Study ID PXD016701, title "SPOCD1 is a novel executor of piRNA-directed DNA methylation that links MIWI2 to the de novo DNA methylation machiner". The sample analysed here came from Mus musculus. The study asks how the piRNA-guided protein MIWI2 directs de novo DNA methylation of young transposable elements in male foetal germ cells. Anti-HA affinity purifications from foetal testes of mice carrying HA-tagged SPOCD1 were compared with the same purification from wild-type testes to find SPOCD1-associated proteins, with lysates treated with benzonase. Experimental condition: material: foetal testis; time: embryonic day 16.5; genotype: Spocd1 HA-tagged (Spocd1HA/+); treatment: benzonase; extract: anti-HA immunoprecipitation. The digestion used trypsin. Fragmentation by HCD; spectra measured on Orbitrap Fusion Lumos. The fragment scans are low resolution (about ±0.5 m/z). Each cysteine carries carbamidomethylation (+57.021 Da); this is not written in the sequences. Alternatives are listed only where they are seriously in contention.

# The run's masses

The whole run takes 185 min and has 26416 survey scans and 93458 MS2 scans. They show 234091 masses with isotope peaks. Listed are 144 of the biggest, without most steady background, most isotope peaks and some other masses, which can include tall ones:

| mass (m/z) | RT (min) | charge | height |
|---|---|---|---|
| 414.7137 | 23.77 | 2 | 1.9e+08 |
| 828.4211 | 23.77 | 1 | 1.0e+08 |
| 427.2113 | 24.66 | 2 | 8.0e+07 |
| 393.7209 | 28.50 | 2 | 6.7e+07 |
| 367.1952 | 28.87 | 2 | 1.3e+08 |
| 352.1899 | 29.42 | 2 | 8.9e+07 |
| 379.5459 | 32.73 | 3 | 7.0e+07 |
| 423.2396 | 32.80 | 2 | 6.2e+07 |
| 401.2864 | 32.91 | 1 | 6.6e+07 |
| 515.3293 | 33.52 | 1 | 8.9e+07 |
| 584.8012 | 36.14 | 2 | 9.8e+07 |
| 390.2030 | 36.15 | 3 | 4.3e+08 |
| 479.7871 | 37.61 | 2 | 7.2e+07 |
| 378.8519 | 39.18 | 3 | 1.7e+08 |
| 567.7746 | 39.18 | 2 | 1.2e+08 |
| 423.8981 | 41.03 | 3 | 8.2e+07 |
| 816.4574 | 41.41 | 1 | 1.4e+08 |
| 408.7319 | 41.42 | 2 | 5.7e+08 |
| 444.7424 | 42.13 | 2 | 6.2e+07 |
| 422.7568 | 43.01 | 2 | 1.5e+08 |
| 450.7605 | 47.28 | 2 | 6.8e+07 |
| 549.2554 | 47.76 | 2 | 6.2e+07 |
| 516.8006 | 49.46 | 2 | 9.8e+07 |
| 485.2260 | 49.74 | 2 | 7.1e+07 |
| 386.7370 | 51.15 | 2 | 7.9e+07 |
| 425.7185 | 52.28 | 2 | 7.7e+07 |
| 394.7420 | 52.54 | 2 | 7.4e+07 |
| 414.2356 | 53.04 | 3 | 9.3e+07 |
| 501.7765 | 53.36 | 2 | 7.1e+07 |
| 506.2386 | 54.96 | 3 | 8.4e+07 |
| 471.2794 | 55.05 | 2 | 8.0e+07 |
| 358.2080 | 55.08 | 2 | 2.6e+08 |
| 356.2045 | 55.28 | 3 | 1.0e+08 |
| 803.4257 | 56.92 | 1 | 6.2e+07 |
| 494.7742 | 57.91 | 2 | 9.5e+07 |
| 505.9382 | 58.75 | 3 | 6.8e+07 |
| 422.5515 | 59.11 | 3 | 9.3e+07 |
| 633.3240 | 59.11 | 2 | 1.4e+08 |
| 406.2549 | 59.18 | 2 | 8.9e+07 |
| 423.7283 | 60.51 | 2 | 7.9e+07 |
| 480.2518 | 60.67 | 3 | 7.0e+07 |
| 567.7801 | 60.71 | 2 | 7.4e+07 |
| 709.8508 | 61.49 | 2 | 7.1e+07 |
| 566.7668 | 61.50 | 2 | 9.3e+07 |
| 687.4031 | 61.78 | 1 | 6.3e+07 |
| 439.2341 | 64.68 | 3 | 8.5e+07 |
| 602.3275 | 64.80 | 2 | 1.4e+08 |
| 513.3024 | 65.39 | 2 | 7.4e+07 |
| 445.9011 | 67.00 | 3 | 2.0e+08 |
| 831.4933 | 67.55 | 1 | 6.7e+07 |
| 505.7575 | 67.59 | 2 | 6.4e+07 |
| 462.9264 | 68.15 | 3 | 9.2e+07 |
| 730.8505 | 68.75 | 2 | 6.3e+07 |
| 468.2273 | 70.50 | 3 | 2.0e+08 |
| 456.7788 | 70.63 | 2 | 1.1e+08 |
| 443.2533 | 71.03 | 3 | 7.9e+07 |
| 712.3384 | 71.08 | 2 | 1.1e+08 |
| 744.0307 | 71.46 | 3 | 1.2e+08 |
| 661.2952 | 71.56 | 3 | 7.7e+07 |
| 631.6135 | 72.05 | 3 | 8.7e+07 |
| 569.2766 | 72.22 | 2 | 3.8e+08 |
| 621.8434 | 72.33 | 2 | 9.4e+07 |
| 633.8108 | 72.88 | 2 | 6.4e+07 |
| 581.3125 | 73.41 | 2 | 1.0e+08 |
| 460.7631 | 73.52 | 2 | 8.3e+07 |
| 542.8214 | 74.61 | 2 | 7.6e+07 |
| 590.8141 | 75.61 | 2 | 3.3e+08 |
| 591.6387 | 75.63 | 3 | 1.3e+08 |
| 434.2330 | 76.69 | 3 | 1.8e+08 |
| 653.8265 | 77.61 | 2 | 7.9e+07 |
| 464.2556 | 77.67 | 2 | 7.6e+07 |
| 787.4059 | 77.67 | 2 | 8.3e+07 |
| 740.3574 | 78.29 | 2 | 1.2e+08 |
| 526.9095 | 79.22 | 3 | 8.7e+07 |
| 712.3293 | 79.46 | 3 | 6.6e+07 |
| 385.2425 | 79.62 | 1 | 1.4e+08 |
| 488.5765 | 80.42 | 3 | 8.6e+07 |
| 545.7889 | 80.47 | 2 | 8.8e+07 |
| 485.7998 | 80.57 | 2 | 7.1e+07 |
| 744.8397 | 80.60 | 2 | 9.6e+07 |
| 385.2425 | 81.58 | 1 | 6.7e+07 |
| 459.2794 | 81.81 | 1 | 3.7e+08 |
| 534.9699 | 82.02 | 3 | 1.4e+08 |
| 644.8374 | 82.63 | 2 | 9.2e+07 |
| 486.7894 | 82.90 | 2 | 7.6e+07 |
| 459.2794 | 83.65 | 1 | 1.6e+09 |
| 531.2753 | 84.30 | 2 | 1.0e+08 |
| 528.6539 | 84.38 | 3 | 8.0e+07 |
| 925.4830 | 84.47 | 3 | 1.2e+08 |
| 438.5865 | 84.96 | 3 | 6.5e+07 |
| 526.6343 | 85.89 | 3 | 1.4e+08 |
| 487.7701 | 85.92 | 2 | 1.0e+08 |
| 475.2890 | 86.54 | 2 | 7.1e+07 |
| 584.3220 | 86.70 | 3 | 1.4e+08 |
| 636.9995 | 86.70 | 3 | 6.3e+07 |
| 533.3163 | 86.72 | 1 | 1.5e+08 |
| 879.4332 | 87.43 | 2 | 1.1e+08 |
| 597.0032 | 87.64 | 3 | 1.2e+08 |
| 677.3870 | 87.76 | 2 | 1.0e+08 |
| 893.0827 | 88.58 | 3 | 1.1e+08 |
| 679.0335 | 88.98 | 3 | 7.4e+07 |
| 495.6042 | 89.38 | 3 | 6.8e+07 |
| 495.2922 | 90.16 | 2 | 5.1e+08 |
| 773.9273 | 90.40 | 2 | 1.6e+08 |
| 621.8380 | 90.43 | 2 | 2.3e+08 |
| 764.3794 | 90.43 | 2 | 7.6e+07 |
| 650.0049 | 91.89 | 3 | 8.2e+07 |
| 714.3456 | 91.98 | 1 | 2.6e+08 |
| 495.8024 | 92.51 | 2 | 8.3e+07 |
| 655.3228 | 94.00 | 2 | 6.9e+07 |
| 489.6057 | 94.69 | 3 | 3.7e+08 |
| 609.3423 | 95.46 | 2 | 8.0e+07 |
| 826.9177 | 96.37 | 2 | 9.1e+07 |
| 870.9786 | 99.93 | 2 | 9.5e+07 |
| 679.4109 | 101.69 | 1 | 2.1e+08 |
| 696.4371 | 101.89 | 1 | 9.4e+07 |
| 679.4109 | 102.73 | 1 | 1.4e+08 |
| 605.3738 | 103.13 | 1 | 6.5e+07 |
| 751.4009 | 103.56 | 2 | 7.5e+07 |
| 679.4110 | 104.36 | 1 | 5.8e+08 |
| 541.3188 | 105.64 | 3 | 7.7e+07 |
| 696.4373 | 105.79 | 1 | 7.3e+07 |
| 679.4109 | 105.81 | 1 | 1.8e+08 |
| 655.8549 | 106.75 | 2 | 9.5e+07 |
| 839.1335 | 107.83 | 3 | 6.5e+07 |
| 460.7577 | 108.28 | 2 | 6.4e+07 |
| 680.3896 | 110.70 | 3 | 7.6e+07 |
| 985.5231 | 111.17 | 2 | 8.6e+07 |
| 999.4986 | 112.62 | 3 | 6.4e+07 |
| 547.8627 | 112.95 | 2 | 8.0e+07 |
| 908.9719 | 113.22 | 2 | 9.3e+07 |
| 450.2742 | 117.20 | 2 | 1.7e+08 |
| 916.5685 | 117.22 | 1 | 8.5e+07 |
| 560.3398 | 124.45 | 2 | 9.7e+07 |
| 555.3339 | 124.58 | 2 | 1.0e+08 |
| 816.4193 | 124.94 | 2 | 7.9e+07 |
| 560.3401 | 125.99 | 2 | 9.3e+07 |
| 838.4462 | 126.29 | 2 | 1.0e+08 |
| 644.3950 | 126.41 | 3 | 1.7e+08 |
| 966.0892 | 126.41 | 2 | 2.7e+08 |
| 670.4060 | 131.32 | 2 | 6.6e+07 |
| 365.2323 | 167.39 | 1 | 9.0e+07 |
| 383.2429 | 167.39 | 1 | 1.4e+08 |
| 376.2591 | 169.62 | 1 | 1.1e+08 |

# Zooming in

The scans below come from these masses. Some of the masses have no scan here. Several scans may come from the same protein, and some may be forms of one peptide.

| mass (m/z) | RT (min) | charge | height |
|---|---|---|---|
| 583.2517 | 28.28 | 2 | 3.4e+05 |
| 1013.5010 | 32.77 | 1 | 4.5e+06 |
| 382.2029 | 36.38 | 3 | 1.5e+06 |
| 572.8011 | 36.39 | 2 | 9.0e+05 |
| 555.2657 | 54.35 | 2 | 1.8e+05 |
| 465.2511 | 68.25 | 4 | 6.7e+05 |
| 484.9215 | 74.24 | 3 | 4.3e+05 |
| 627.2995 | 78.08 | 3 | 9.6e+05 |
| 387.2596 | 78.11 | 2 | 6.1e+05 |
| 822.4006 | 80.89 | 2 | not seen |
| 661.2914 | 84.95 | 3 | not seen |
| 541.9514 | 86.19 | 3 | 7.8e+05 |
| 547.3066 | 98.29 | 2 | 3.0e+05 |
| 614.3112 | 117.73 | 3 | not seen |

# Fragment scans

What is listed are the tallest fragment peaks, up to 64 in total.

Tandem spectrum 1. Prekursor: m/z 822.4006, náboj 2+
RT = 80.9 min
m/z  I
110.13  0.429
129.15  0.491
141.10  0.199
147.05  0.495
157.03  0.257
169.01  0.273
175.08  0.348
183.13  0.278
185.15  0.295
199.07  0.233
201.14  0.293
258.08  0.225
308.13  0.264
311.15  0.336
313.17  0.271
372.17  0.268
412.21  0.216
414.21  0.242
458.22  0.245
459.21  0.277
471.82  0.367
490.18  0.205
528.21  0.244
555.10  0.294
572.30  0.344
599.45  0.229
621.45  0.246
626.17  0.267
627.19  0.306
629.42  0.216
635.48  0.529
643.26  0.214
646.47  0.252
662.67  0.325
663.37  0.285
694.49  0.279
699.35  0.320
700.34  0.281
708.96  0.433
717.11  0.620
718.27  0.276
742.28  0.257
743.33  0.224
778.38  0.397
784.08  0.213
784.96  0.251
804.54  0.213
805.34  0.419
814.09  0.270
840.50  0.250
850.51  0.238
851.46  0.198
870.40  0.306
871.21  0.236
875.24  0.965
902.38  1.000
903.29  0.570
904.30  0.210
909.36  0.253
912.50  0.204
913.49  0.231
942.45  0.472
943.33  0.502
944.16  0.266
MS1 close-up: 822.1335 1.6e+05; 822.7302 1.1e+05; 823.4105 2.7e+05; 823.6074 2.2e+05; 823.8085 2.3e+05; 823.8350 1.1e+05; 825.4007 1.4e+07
Annotation: 147.05 is y1 +K; 490.18 is y4 +DVE; 718.27 is y6 +EV; 805.34 is y7 +S; 902.38 is y8 +P; 185.15 is b2 +SP; 459.21 is b4 +CN; 572.30 is b5 +L; 643.26 is b6 +A; 742.28 is b7 +V; 129.15 is y1-H2O; 258.08 is y2-H2O; 555.10 is b5-NH3; 626.17 is b6-NH3; 909.36 is b9-NH3; 157.03 is a2; 903.29 is y8 13C
Putative peptide: SPCNLAVPSEVDVEK
Confidence: confident, 99%
Lower-ranked matches: none in contention
Protein: Transcription factor SPT20 homolog (Supt20h, Q7TT00)

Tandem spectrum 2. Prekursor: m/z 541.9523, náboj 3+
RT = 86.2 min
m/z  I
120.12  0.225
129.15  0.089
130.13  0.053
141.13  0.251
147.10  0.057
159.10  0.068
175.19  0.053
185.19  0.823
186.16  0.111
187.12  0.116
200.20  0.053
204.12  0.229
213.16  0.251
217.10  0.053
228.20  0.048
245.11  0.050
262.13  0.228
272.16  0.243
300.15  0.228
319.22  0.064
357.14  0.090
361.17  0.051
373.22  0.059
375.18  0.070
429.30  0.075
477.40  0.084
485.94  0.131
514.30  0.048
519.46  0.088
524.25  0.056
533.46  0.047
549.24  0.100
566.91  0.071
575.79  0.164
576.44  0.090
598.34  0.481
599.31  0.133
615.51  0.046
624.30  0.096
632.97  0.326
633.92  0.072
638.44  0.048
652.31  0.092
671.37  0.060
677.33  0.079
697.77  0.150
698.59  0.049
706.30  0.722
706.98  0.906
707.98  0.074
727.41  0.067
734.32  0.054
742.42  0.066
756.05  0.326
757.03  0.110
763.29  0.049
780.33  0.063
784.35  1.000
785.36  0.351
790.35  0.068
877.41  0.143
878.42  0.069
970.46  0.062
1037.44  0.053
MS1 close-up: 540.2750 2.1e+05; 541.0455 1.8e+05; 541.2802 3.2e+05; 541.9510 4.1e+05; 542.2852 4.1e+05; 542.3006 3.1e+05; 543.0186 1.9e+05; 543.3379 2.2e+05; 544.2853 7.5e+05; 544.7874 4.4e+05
Annotation: 147.10 is y1 +K; 204.12 is y2 +G; 319.22 is y3 +D; 549.24 is y5 +TE; 677.33 is y6 +K; 790.35 is y7 +L; 877.41 is y8 +S; 1037.44 is y9 +C; 519.46 is y9^2+; 575.79 is y10^2+ +L; 632.97 is y11^2+ +N; 706.30 is y12^2+ +F; 756.05 is y13^2+ +V; 213.16 is b2 +IV; 129.15 is y1-H2O; 187.12 is y2-NH3; 185.19 is a2; 624.30 is y11-NH3^2+ or y11-H2O^2+; 120.12 is immonium F; 878.42 is y8 13C
Putative peptide: IVFNLCSLKTEDGK
Confidence: confident, 99%
Lower-ranked matches: none in contention
Protein: Gem-associated protein 5 (Gemin5, Q8BX17)

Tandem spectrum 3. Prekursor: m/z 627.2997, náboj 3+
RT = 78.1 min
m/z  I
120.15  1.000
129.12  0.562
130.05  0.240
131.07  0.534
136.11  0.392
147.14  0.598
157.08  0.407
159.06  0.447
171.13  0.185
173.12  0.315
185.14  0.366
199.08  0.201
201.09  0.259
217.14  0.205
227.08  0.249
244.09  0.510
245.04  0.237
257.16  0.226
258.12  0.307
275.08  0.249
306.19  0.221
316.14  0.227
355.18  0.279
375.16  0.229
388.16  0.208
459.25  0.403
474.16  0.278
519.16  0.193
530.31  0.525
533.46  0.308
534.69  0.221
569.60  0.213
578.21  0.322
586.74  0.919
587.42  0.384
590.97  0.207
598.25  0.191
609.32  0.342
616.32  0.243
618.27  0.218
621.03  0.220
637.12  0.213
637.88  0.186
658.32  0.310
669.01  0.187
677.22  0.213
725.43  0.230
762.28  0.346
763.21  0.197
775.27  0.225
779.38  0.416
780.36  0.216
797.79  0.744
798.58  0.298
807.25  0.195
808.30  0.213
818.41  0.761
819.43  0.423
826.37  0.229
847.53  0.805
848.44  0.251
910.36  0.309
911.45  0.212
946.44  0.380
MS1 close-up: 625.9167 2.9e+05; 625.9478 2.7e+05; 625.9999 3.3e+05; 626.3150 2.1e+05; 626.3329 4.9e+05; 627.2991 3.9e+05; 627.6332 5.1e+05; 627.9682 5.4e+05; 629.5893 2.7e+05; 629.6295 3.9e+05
Annotation: 147.14 is y1 +K; 275.08 is y2 +Q; 388.16 is y3 +L; 459.25 is y4 +A; 530.31 is y5 +A; 658.32 is y6 +Q; 818.41 is y7 +C; 946.44 is y8 +Q; 586.74 is y10^2+ +PE; 159.06 is b2 +SA; 306.19 is b3 +F; 129.12 is y1-H2O; 257.16 is y2-H2O; 375.16 is b4-H2O; 131.07 is a2; 474.16 is b5-H2O or y8^2+; 120.15 is immonium F; 819.43 is y7 13C
Putative peptide: SAFSVDTPEQCQAALQK
Confidence: confident, 99%
Lower-ranked matches: none in contention
Protein: Gem-associated protein 5 (Gemin5, Q8BX17)

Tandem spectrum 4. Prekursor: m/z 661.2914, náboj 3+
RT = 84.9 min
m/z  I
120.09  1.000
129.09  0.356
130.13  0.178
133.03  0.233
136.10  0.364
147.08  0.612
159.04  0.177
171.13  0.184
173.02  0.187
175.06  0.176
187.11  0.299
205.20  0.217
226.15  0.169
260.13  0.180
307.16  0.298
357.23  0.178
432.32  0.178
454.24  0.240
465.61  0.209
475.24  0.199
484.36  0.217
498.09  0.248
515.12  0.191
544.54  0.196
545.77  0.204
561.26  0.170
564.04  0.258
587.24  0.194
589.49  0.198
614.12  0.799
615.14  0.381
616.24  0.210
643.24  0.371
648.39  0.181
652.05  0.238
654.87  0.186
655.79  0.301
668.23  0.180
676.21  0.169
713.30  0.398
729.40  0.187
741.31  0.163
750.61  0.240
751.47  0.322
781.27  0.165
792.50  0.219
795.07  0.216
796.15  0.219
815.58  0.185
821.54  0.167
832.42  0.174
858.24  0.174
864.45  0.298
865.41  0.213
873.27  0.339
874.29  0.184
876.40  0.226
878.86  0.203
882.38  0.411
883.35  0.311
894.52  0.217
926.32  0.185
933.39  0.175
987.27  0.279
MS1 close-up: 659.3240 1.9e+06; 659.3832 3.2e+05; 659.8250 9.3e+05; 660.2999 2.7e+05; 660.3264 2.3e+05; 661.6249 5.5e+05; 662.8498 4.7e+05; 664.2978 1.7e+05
Annotation: 147.08 is y1 +K; 307.16 is y2 +C; 454.24 is y3 +F; 614.12 is y4 +C; 713.30 is y5 +V; 357.23 is y5^2+; 873.27 is y6 +C; 987.27 is y7 +N; 751.47 is y12^2+; 205.20 is b2 +FG; 882.38 is b8; 129.09 is y1-H2O; 187.11 is b2-H2O; 120.09 is immonium F; 615.14 is y4 13C; 874.29 is y6 13C
Putative peptide: FGFEKGESINCVCFCK
Confidence: confident, 99%
Lower-ranked matches: none in contention
Protein: Intraflagellar transport protein 140 homolog (Ift140, E9PY46)

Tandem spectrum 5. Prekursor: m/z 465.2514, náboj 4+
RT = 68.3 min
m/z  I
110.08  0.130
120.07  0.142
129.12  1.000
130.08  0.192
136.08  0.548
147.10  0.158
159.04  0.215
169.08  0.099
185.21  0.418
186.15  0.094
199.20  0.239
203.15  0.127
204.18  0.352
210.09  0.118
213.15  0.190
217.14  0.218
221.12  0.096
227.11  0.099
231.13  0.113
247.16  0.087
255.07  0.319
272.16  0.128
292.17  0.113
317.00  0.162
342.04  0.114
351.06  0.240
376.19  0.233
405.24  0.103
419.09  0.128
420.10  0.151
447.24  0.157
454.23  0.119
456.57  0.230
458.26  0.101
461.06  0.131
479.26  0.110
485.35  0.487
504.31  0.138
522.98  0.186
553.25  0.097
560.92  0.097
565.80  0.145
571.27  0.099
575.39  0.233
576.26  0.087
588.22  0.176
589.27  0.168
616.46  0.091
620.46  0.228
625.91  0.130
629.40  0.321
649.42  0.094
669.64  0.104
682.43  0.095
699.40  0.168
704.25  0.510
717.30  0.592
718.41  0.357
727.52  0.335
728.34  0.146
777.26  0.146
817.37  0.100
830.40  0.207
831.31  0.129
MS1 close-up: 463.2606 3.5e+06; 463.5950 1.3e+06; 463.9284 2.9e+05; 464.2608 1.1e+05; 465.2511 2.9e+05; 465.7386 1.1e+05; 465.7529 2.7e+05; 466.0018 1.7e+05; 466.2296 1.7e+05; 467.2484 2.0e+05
Annotation: 147.10 is y1 +K; 204.18 is y2 +G; 376.19 is y4 +GD; 504.31 is y5 +K; 777.26 is y7 +SW; 560.92 is y10^2+ +TEI; 629.40 is y11^2+ +H; 727.52 is y13^2+ +PV; 292.17 is b2 +YK; 405.24 is b3 +L; 203.15 is b3^2+; 129.12 is y1-H2O; 461.06 is prec-H2O^4+; 110.08 is immonium H; 136.08 is immonium Y; 159.04 is immonium W
Putative peptide: YKLPVHTEISWKGDGK
Confidence: confident, 99%
Lower-ranked matches: none in contention
Protein: Gem-associated protein 5 (Gemin5, Q8BX17)

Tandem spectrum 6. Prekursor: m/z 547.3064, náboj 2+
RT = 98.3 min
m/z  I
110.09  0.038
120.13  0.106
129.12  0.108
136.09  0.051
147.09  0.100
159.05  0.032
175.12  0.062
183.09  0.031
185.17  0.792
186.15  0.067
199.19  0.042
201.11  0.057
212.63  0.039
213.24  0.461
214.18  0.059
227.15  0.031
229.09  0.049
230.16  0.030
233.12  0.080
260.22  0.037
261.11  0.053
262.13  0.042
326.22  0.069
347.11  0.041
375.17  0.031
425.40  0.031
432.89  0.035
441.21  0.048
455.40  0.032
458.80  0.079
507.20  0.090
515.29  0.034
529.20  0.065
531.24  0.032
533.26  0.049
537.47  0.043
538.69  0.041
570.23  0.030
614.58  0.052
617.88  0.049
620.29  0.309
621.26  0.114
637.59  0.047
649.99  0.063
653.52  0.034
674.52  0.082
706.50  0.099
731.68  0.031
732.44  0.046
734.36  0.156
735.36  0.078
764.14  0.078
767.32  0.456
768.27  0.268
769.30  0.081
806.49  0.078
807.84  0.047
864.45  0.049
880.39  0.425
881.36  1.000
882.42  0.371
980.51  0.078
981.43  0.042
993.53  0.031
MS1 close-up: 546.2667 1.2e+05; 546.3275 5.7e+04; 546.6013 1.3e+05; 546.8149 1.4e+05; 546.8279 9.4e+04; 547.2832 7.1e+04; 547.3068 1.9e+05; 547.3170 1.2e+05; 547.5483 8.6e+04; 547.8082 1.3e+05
Relative to scan 2, this peptide measures about 530.24 Da lighter. Shared peaks include that scan's b2 and y1. Shifted by that mass, divided by the ion's charge: scan 2's y7 to 260.22 (y2 here), y8 to 347.11 (y3 here), y9 to 507.20 (y4 here), y12^2+ to 441.21 (y7^2+ here).
Annotation: 147.09 is y1 +K; 260.22 is y2 +L; 347.11 is y3 +S; 507.20 is y4 +C; 620.29 is y5 +L; 734.36 is y6 +N; 881.36 is y7 +F; 441.21 is y7^2+; 980.51 is y8 +V; 213.24 is b2 +IV; 129.12 is y1-H2O; 864.45 is y7-NH3; 570.23 is b5-NH3; 185.17 is a2; 120.13 is immonium F; 621.26 is y5 13C; 735.36 is y6 13C; 882.42 is y7 13C; 981.43 is y8 13C
Putative peptide: IVFNLCSLK
Confidence: confident, 99%
Lower-ranked matches: none in contention
Protein: Gem-associated protein 5 (Gemin5, Q8BX17)

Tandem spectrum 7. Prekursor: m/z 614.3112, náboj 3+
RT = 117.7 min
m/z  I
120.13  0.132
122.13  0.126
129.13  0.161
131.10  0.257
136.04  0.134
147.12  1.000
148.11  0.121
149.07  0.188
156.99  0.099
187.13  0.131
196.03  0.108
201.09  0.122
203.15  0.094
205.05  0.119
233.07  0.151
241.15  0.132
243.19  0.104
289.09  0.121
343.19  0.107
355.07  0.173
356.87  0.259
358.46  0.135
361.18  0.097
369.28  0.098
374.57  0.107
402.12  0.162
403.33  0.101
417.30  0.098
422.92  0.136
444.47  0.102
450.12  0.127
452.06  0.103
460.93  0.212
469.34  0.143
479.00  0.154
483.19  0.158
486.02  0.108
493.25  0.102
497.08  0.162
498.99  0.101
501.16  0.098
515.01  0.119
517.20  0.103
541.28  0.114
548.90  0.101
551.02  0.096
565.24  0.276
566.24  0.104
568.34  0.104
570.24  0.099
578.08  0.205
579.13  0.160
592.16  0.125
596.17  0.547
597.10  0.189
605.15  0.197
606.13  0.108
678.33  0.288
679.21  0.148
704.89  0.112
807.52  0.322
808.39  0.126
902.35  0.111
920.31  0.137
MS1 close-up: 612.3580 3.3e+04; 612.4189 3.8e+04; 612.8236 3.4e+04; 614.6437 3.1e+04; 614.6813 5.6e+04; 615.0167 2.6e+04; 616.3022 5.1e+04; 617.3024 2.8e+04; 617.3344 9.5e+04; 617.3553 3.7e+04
Annotation: 289.09 is y2 +NR; 402.12 is y3 +I; 565.24 is y4 +Y; 678.33 is y5 +L; 807.52 is y6 +E; 568.34 is y9^2+ +QSL; 592.16 is b5; 417.30 is b7^2+ +LQ; 920.31 is b8 +S; 517.20 is b9^2+ +L; 156.99 is y1-H2O; 233.07 is a2; 460.93 is y7^2+ or b8^2+; 136.04 is immonium Y; 566.24 is y4 13C; 679.21 is y5 13C; 808.39 is y6 13C
Putative peptide: M[Oxidation]LSEDLQSLELYINR with an M+1 precursor
Confidence: confident, 99%
Lower-ranked matches: none in contention
Protein: Intraflagellar transport protein 140 homolog (Ift140, E9PY46)

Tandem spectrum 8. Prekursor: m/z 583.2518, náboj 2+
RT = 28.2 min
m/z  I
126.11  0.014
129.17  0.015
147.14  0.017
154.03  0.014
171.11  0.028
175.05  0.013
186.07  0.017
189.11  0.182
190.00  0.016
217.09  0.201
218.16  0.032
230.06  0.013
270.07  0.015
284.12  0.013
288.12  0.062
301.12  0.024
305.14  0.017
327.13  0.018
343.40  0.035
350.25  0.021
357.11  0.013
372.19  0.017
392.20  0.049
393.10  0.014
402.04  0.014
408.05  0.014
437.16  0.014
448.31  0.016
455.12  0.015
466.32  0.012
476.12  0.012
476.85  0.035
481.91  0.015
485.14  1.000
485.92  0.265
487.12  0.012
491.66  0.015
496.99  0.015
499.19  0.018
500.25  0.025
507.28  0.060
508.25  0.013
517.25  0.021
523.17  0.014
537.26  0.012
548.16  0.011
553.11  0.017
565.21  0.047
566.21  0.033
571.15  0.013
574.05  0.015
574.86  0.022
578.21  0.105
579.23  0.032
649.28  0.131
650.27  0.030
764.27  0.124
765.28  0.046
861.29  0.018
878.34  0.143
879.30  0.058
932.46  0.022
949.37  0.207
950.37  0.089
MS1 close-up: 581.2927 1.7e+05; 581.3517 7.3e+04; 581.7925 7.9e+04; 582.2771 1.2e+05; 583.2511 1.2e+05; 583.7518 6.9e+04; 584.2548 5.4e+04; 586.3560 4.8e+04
Annotation: 218.16 is y2 +AK; 392.20 is y4 +SS; 507.28 is y5 +D; 578.21 is y6 +A; 649.28 is y7 +A; 764.27 is y8 +D; 878.34 is y9 +N; 949.37 is y10 +A; 217.09 is b2 +SE; 517.25 is b5 +AND; 932.46 is y10-NH3; 500.25 is b5-NH3; 189.11 is a2; 393.10 is y4 13C; 508.25 is y5 13C; 579.23 is y6 13C; 650.27 is y7 13C; 765.28 is y8 13C; 879.30 is y9 13C; 950.37 is y10 13C
Putative peptide: SEANDAADSSAK
Confidence: confident, 99%
Lower-ranked matches: none in contention
Protein: Protein CASC3 (Casc3, Q8K3W3)

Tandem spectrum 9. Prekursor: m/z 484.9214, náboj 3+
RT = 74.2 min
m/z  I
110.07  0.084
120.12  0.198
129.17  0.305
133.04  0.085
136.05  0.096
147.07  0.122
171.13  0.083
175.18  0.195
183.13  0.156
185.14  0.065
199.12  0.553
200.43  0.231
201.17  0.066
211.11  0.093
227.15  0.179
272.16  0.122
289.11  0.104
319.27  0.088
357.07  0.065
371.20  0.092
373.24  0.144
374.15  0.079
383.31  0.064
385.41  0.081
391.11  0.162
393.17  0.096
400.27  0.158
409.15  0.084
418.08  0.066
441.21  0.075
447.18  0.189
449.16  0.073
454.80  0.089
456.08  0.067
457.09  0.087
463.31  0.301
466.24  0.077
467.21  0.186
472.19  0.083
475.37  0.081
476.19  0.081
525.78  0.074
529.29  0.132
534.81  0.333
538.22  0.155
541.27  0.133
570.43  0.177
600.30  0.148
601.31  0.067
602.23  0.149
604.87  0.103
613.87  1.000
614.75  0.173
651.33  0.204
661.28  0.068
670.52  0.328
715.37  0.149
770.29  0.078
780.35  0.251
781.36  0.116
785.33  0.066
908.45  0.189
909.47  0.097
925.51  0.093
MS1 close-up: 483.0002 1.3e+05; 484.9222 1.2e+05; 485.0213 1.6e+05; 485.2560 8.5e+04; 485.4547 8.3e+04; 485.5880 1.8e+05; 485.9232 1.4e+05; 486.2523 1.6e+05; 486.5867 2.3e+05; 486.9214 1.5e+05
Annotation: 175.18 is y1 +R; 391.11 is y3 +SE; 538.22 is y4 +F; 651.33 is y5 +L; 780.35 is y6 +E; 908.45 is y7 +K; 454.80 is y7^2+; 534.81 is y8^2+ +C; 570.43 is y9^2+ +A; 613.87 is y10^2+ +S; 670.52 is y11^2+ +L; 227.15 is b2 +LL; 525.78 is y8-H2O^2+; 604.87 is y10-H2O^2+; 661.28 is y11-H2O^2+; 785.33 is b7-NH3; 449.16 is b8-H2O^2+; 199.12 is a2; 120.12 is immonium F; 781.36 is y6 13C; 909.47 is y7 13C
Putative peptide: LLSACKELFSER
Confidence: confident, 99%
Lower-ranked matches: none in contention
Protein: Gem-associated protein 5 (Gemin5, Q8BX17)

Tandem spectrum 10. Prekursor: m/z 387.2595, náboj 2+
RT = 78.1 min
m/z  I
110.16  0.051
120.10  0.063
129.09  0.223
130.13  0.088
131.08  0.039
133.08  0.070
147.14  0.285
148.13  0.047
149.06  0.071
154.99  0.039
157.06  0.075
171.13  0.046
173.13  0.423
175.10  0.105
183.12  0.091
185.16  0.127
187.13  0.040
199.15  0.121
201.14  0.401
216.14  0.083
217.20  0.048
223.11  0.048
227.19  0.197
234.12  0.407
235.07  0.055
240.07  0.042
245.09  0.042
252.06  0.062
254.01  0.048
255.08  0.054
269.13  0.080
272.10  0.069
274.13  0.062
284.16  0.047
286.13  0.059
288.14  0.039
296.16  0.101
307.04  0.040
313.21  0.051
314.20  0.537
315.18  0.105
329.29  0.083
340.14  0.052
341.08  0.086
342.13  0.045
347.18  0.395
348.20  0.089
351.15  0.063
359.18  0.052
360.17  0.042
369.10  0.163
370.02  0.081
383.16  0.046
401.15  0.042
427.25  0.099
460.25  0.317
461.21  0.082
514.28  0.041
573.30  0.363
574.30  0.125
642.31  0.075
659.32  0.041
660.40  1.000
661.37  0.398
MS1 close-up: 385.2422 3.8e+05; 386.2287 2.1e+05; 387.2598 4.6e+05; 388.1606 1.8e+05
Annotation: 147.14 is y1 +K; 234.12 is y2 +S; 347.18 is y3 +L; 460.25 is y4 +L; 573.30 is y5 +I; 660.40 is y6 +S; 201.14 is b2 +IS; 314.20 is b3 +I; 427.25 is b4 +L; 129.09 is y1-H2O; 216.14 is y2-H2O; 642.31 is y6-H2O; 183.12 is b2-H2O; 296.16 is b3-H2O; 173.13 is a2; 286.13 is a3; 461.21 is y4 13C; 574.30 is y5 13C; 661.37 is y6 13C
Putative peptide: ISILLSK
Confidence: confident, 98%
Lower-ranked matches: none in contention
Protein: Intraflagellar transport protein 140 homolog (Ift140, E9PY46) (or a close relative)

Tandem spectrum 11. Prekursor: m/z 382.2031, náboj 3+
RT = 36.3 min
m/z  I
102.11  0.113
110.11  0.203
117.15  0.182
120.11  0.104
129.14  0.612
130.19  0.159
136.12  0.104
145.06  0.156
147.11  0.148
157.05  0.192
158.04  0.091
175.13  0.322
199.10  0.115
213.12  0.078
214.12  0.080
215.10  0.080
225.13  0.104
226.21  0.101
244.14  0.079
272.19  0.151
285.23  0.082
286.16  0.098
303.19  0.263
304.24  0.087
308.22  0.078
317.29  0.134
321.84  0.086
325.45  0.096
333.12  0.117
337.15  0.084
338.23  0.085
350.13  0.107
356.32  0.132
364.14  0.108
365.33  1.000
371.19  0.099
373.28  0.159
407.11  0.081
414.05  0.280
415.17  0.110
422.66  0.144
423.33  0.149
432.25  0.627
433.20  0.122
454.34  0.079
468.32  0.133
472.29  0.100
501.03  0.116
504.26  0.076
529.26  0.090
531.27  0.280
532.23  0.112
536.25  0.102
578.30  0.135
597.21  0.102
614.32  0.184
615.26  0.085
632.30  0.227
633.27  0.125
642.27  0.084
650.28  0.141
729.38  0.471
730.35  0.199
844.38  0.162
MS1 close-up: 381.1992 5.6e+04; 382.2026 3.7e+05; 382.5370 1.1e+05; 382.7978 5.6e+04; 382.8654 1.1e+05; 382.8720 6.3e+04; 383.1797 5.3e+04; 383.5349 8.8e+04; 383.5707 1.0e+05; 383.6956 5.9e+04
Annotation: 175.13 is y1 +R; 432.25 is y3 +KE; 531.27 is y4 +V; 632.30 is y5 +T; 729.38 is y6 +P; 365.33 is y6^2+; 244.14 is y6^3+; 844.38 is y7 +D; 422.66 is y7^2+; 472.29 is y8^2+ +V; 501.03 is y9^2+ +G; 529.26 is y10^2+ +G; 145.06 is b2 +SG; 157.05 is y1-H2O; 286.16 is y2-H2O; 614.32 is b7 or y5-H2O; 433.20 is y3 13C; 532.23 is y4 13C; 730.35 is y6 13C
Putative peptide: SGGVDPTVKER
Confidence: confident, 99%
Lower-ranked matches: none in contention
Protein: Gem-associated protein 5 (Gemin5, Q8BX17)

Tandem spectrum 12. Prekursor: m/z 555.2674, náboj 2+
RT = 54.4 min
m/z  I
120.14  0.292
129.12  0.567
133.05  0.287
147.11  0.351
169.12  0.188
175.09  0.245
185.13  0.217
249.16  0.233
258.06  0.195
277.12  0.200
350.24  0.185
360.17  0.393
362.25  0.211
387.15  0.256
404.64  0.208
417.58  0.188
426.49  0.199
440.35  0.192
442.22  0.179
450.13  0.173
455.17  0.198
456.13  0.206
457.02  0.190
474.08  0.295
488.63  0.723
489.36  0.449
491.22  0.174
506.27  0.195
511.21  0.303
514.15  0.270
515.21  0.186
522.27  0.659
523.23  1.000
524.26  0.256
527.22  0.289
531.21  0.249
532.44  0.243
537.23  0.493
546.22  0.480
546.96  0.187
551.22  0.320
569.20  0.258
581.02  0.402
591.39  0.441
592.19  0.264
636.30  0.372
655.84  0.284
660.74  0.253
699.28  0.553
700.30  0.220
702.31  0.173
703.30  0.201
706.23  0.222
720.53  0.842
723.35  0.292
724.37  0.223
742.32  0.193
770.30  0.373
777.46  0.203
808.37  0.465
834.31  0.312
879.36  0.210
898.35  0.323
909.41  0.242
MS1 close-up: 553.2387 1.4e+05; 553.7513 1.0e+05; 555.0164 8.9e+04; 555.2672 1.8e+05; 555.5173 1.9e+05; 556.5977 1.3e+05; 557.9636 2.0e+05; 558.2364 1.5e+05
Annotation: 147.11 is y1 +K; 537.23 is y4 +ENF; 636.30 is y5 +V; 723.35 is y6 +S; 362.25 is y6^2+; 258.06 is b2 +WA; 387.15 is b3 +E; 474.08 is b4 +S; 702.31 is b6 +VE; 129.12 is y1-H2O; 277.12 is y2-NH3; 456.13 is b4-H2O; 546.22 is prec-H2O^2+; 120.14 is immonium F
Putative peptide: WAESVENFK
Confidence: tentative, 60%
Lower-ranked matches: none in contention
Protein: Dynein axonemal heavy chain 17 (Dnah17, Q69Z23), if the peptide is right

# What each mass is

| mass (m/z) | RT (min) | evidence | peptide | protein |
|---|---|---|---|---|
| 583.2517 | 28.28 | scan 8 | SEANDAADSSAK | Casc3 |
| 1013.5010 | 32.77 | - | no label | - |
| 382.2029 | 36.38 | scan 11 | SGGVDPTVKER | Gemin5 |
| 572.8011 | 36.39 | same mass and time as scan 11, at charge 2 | SGGVDPTVKER | Gemin5 |
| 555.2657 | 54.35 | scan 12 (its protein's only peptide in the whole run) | WAESVENFK (uncertain) | Dnah17, if the peptide is right (rests on one peptide) |
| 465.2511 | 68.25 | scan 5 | YKLPVHTEISWKGDGK | Gemin5 |
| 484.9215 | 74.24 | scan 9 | LLSACKELFSER | Gemin5 |
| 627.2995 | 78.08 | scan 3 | SAFSVDTPEQCQAALQK | Gemin5 |
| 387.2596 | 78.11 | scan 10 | ISILLSK | Ift140 (or a close relative) |
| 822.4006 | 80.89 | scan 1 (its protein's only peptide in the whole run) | SPCNLAVPSEVDVEK | Supt20h (rests on one peptide) |
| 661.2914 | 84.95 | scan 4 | FGFEKGESINCVCFCK | Ift140 |
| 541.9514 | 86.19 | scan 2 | IVFNLCSLKTEDGK | Gemin5 |
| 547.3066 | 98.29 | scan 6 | IVFNLCSLK | Gemin5 |
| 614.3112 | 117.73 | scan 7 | M[Oxidation]LSEDLQSLELYINR with an M+1 precursor | Ift140 |

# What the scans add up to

- Scans 2, 3, 5, 6, 9 and 11: 6 peptides of Gem-associated protein 5 (Gemin5, Q8BX17). These scans cover residues 274-284, 336-349, 534-549, 1166-1182 and 1342-1353 of its 1502 residues.
- Scans 4, 7 and 10: 3 peptides of Intraflagellar transport protein 140 homolog (Ift140, E9PY46). These scans cover residues 319-334, 584-590 and 938-952 of its 1464 residues. 1 of the peptides could also come from a close relative.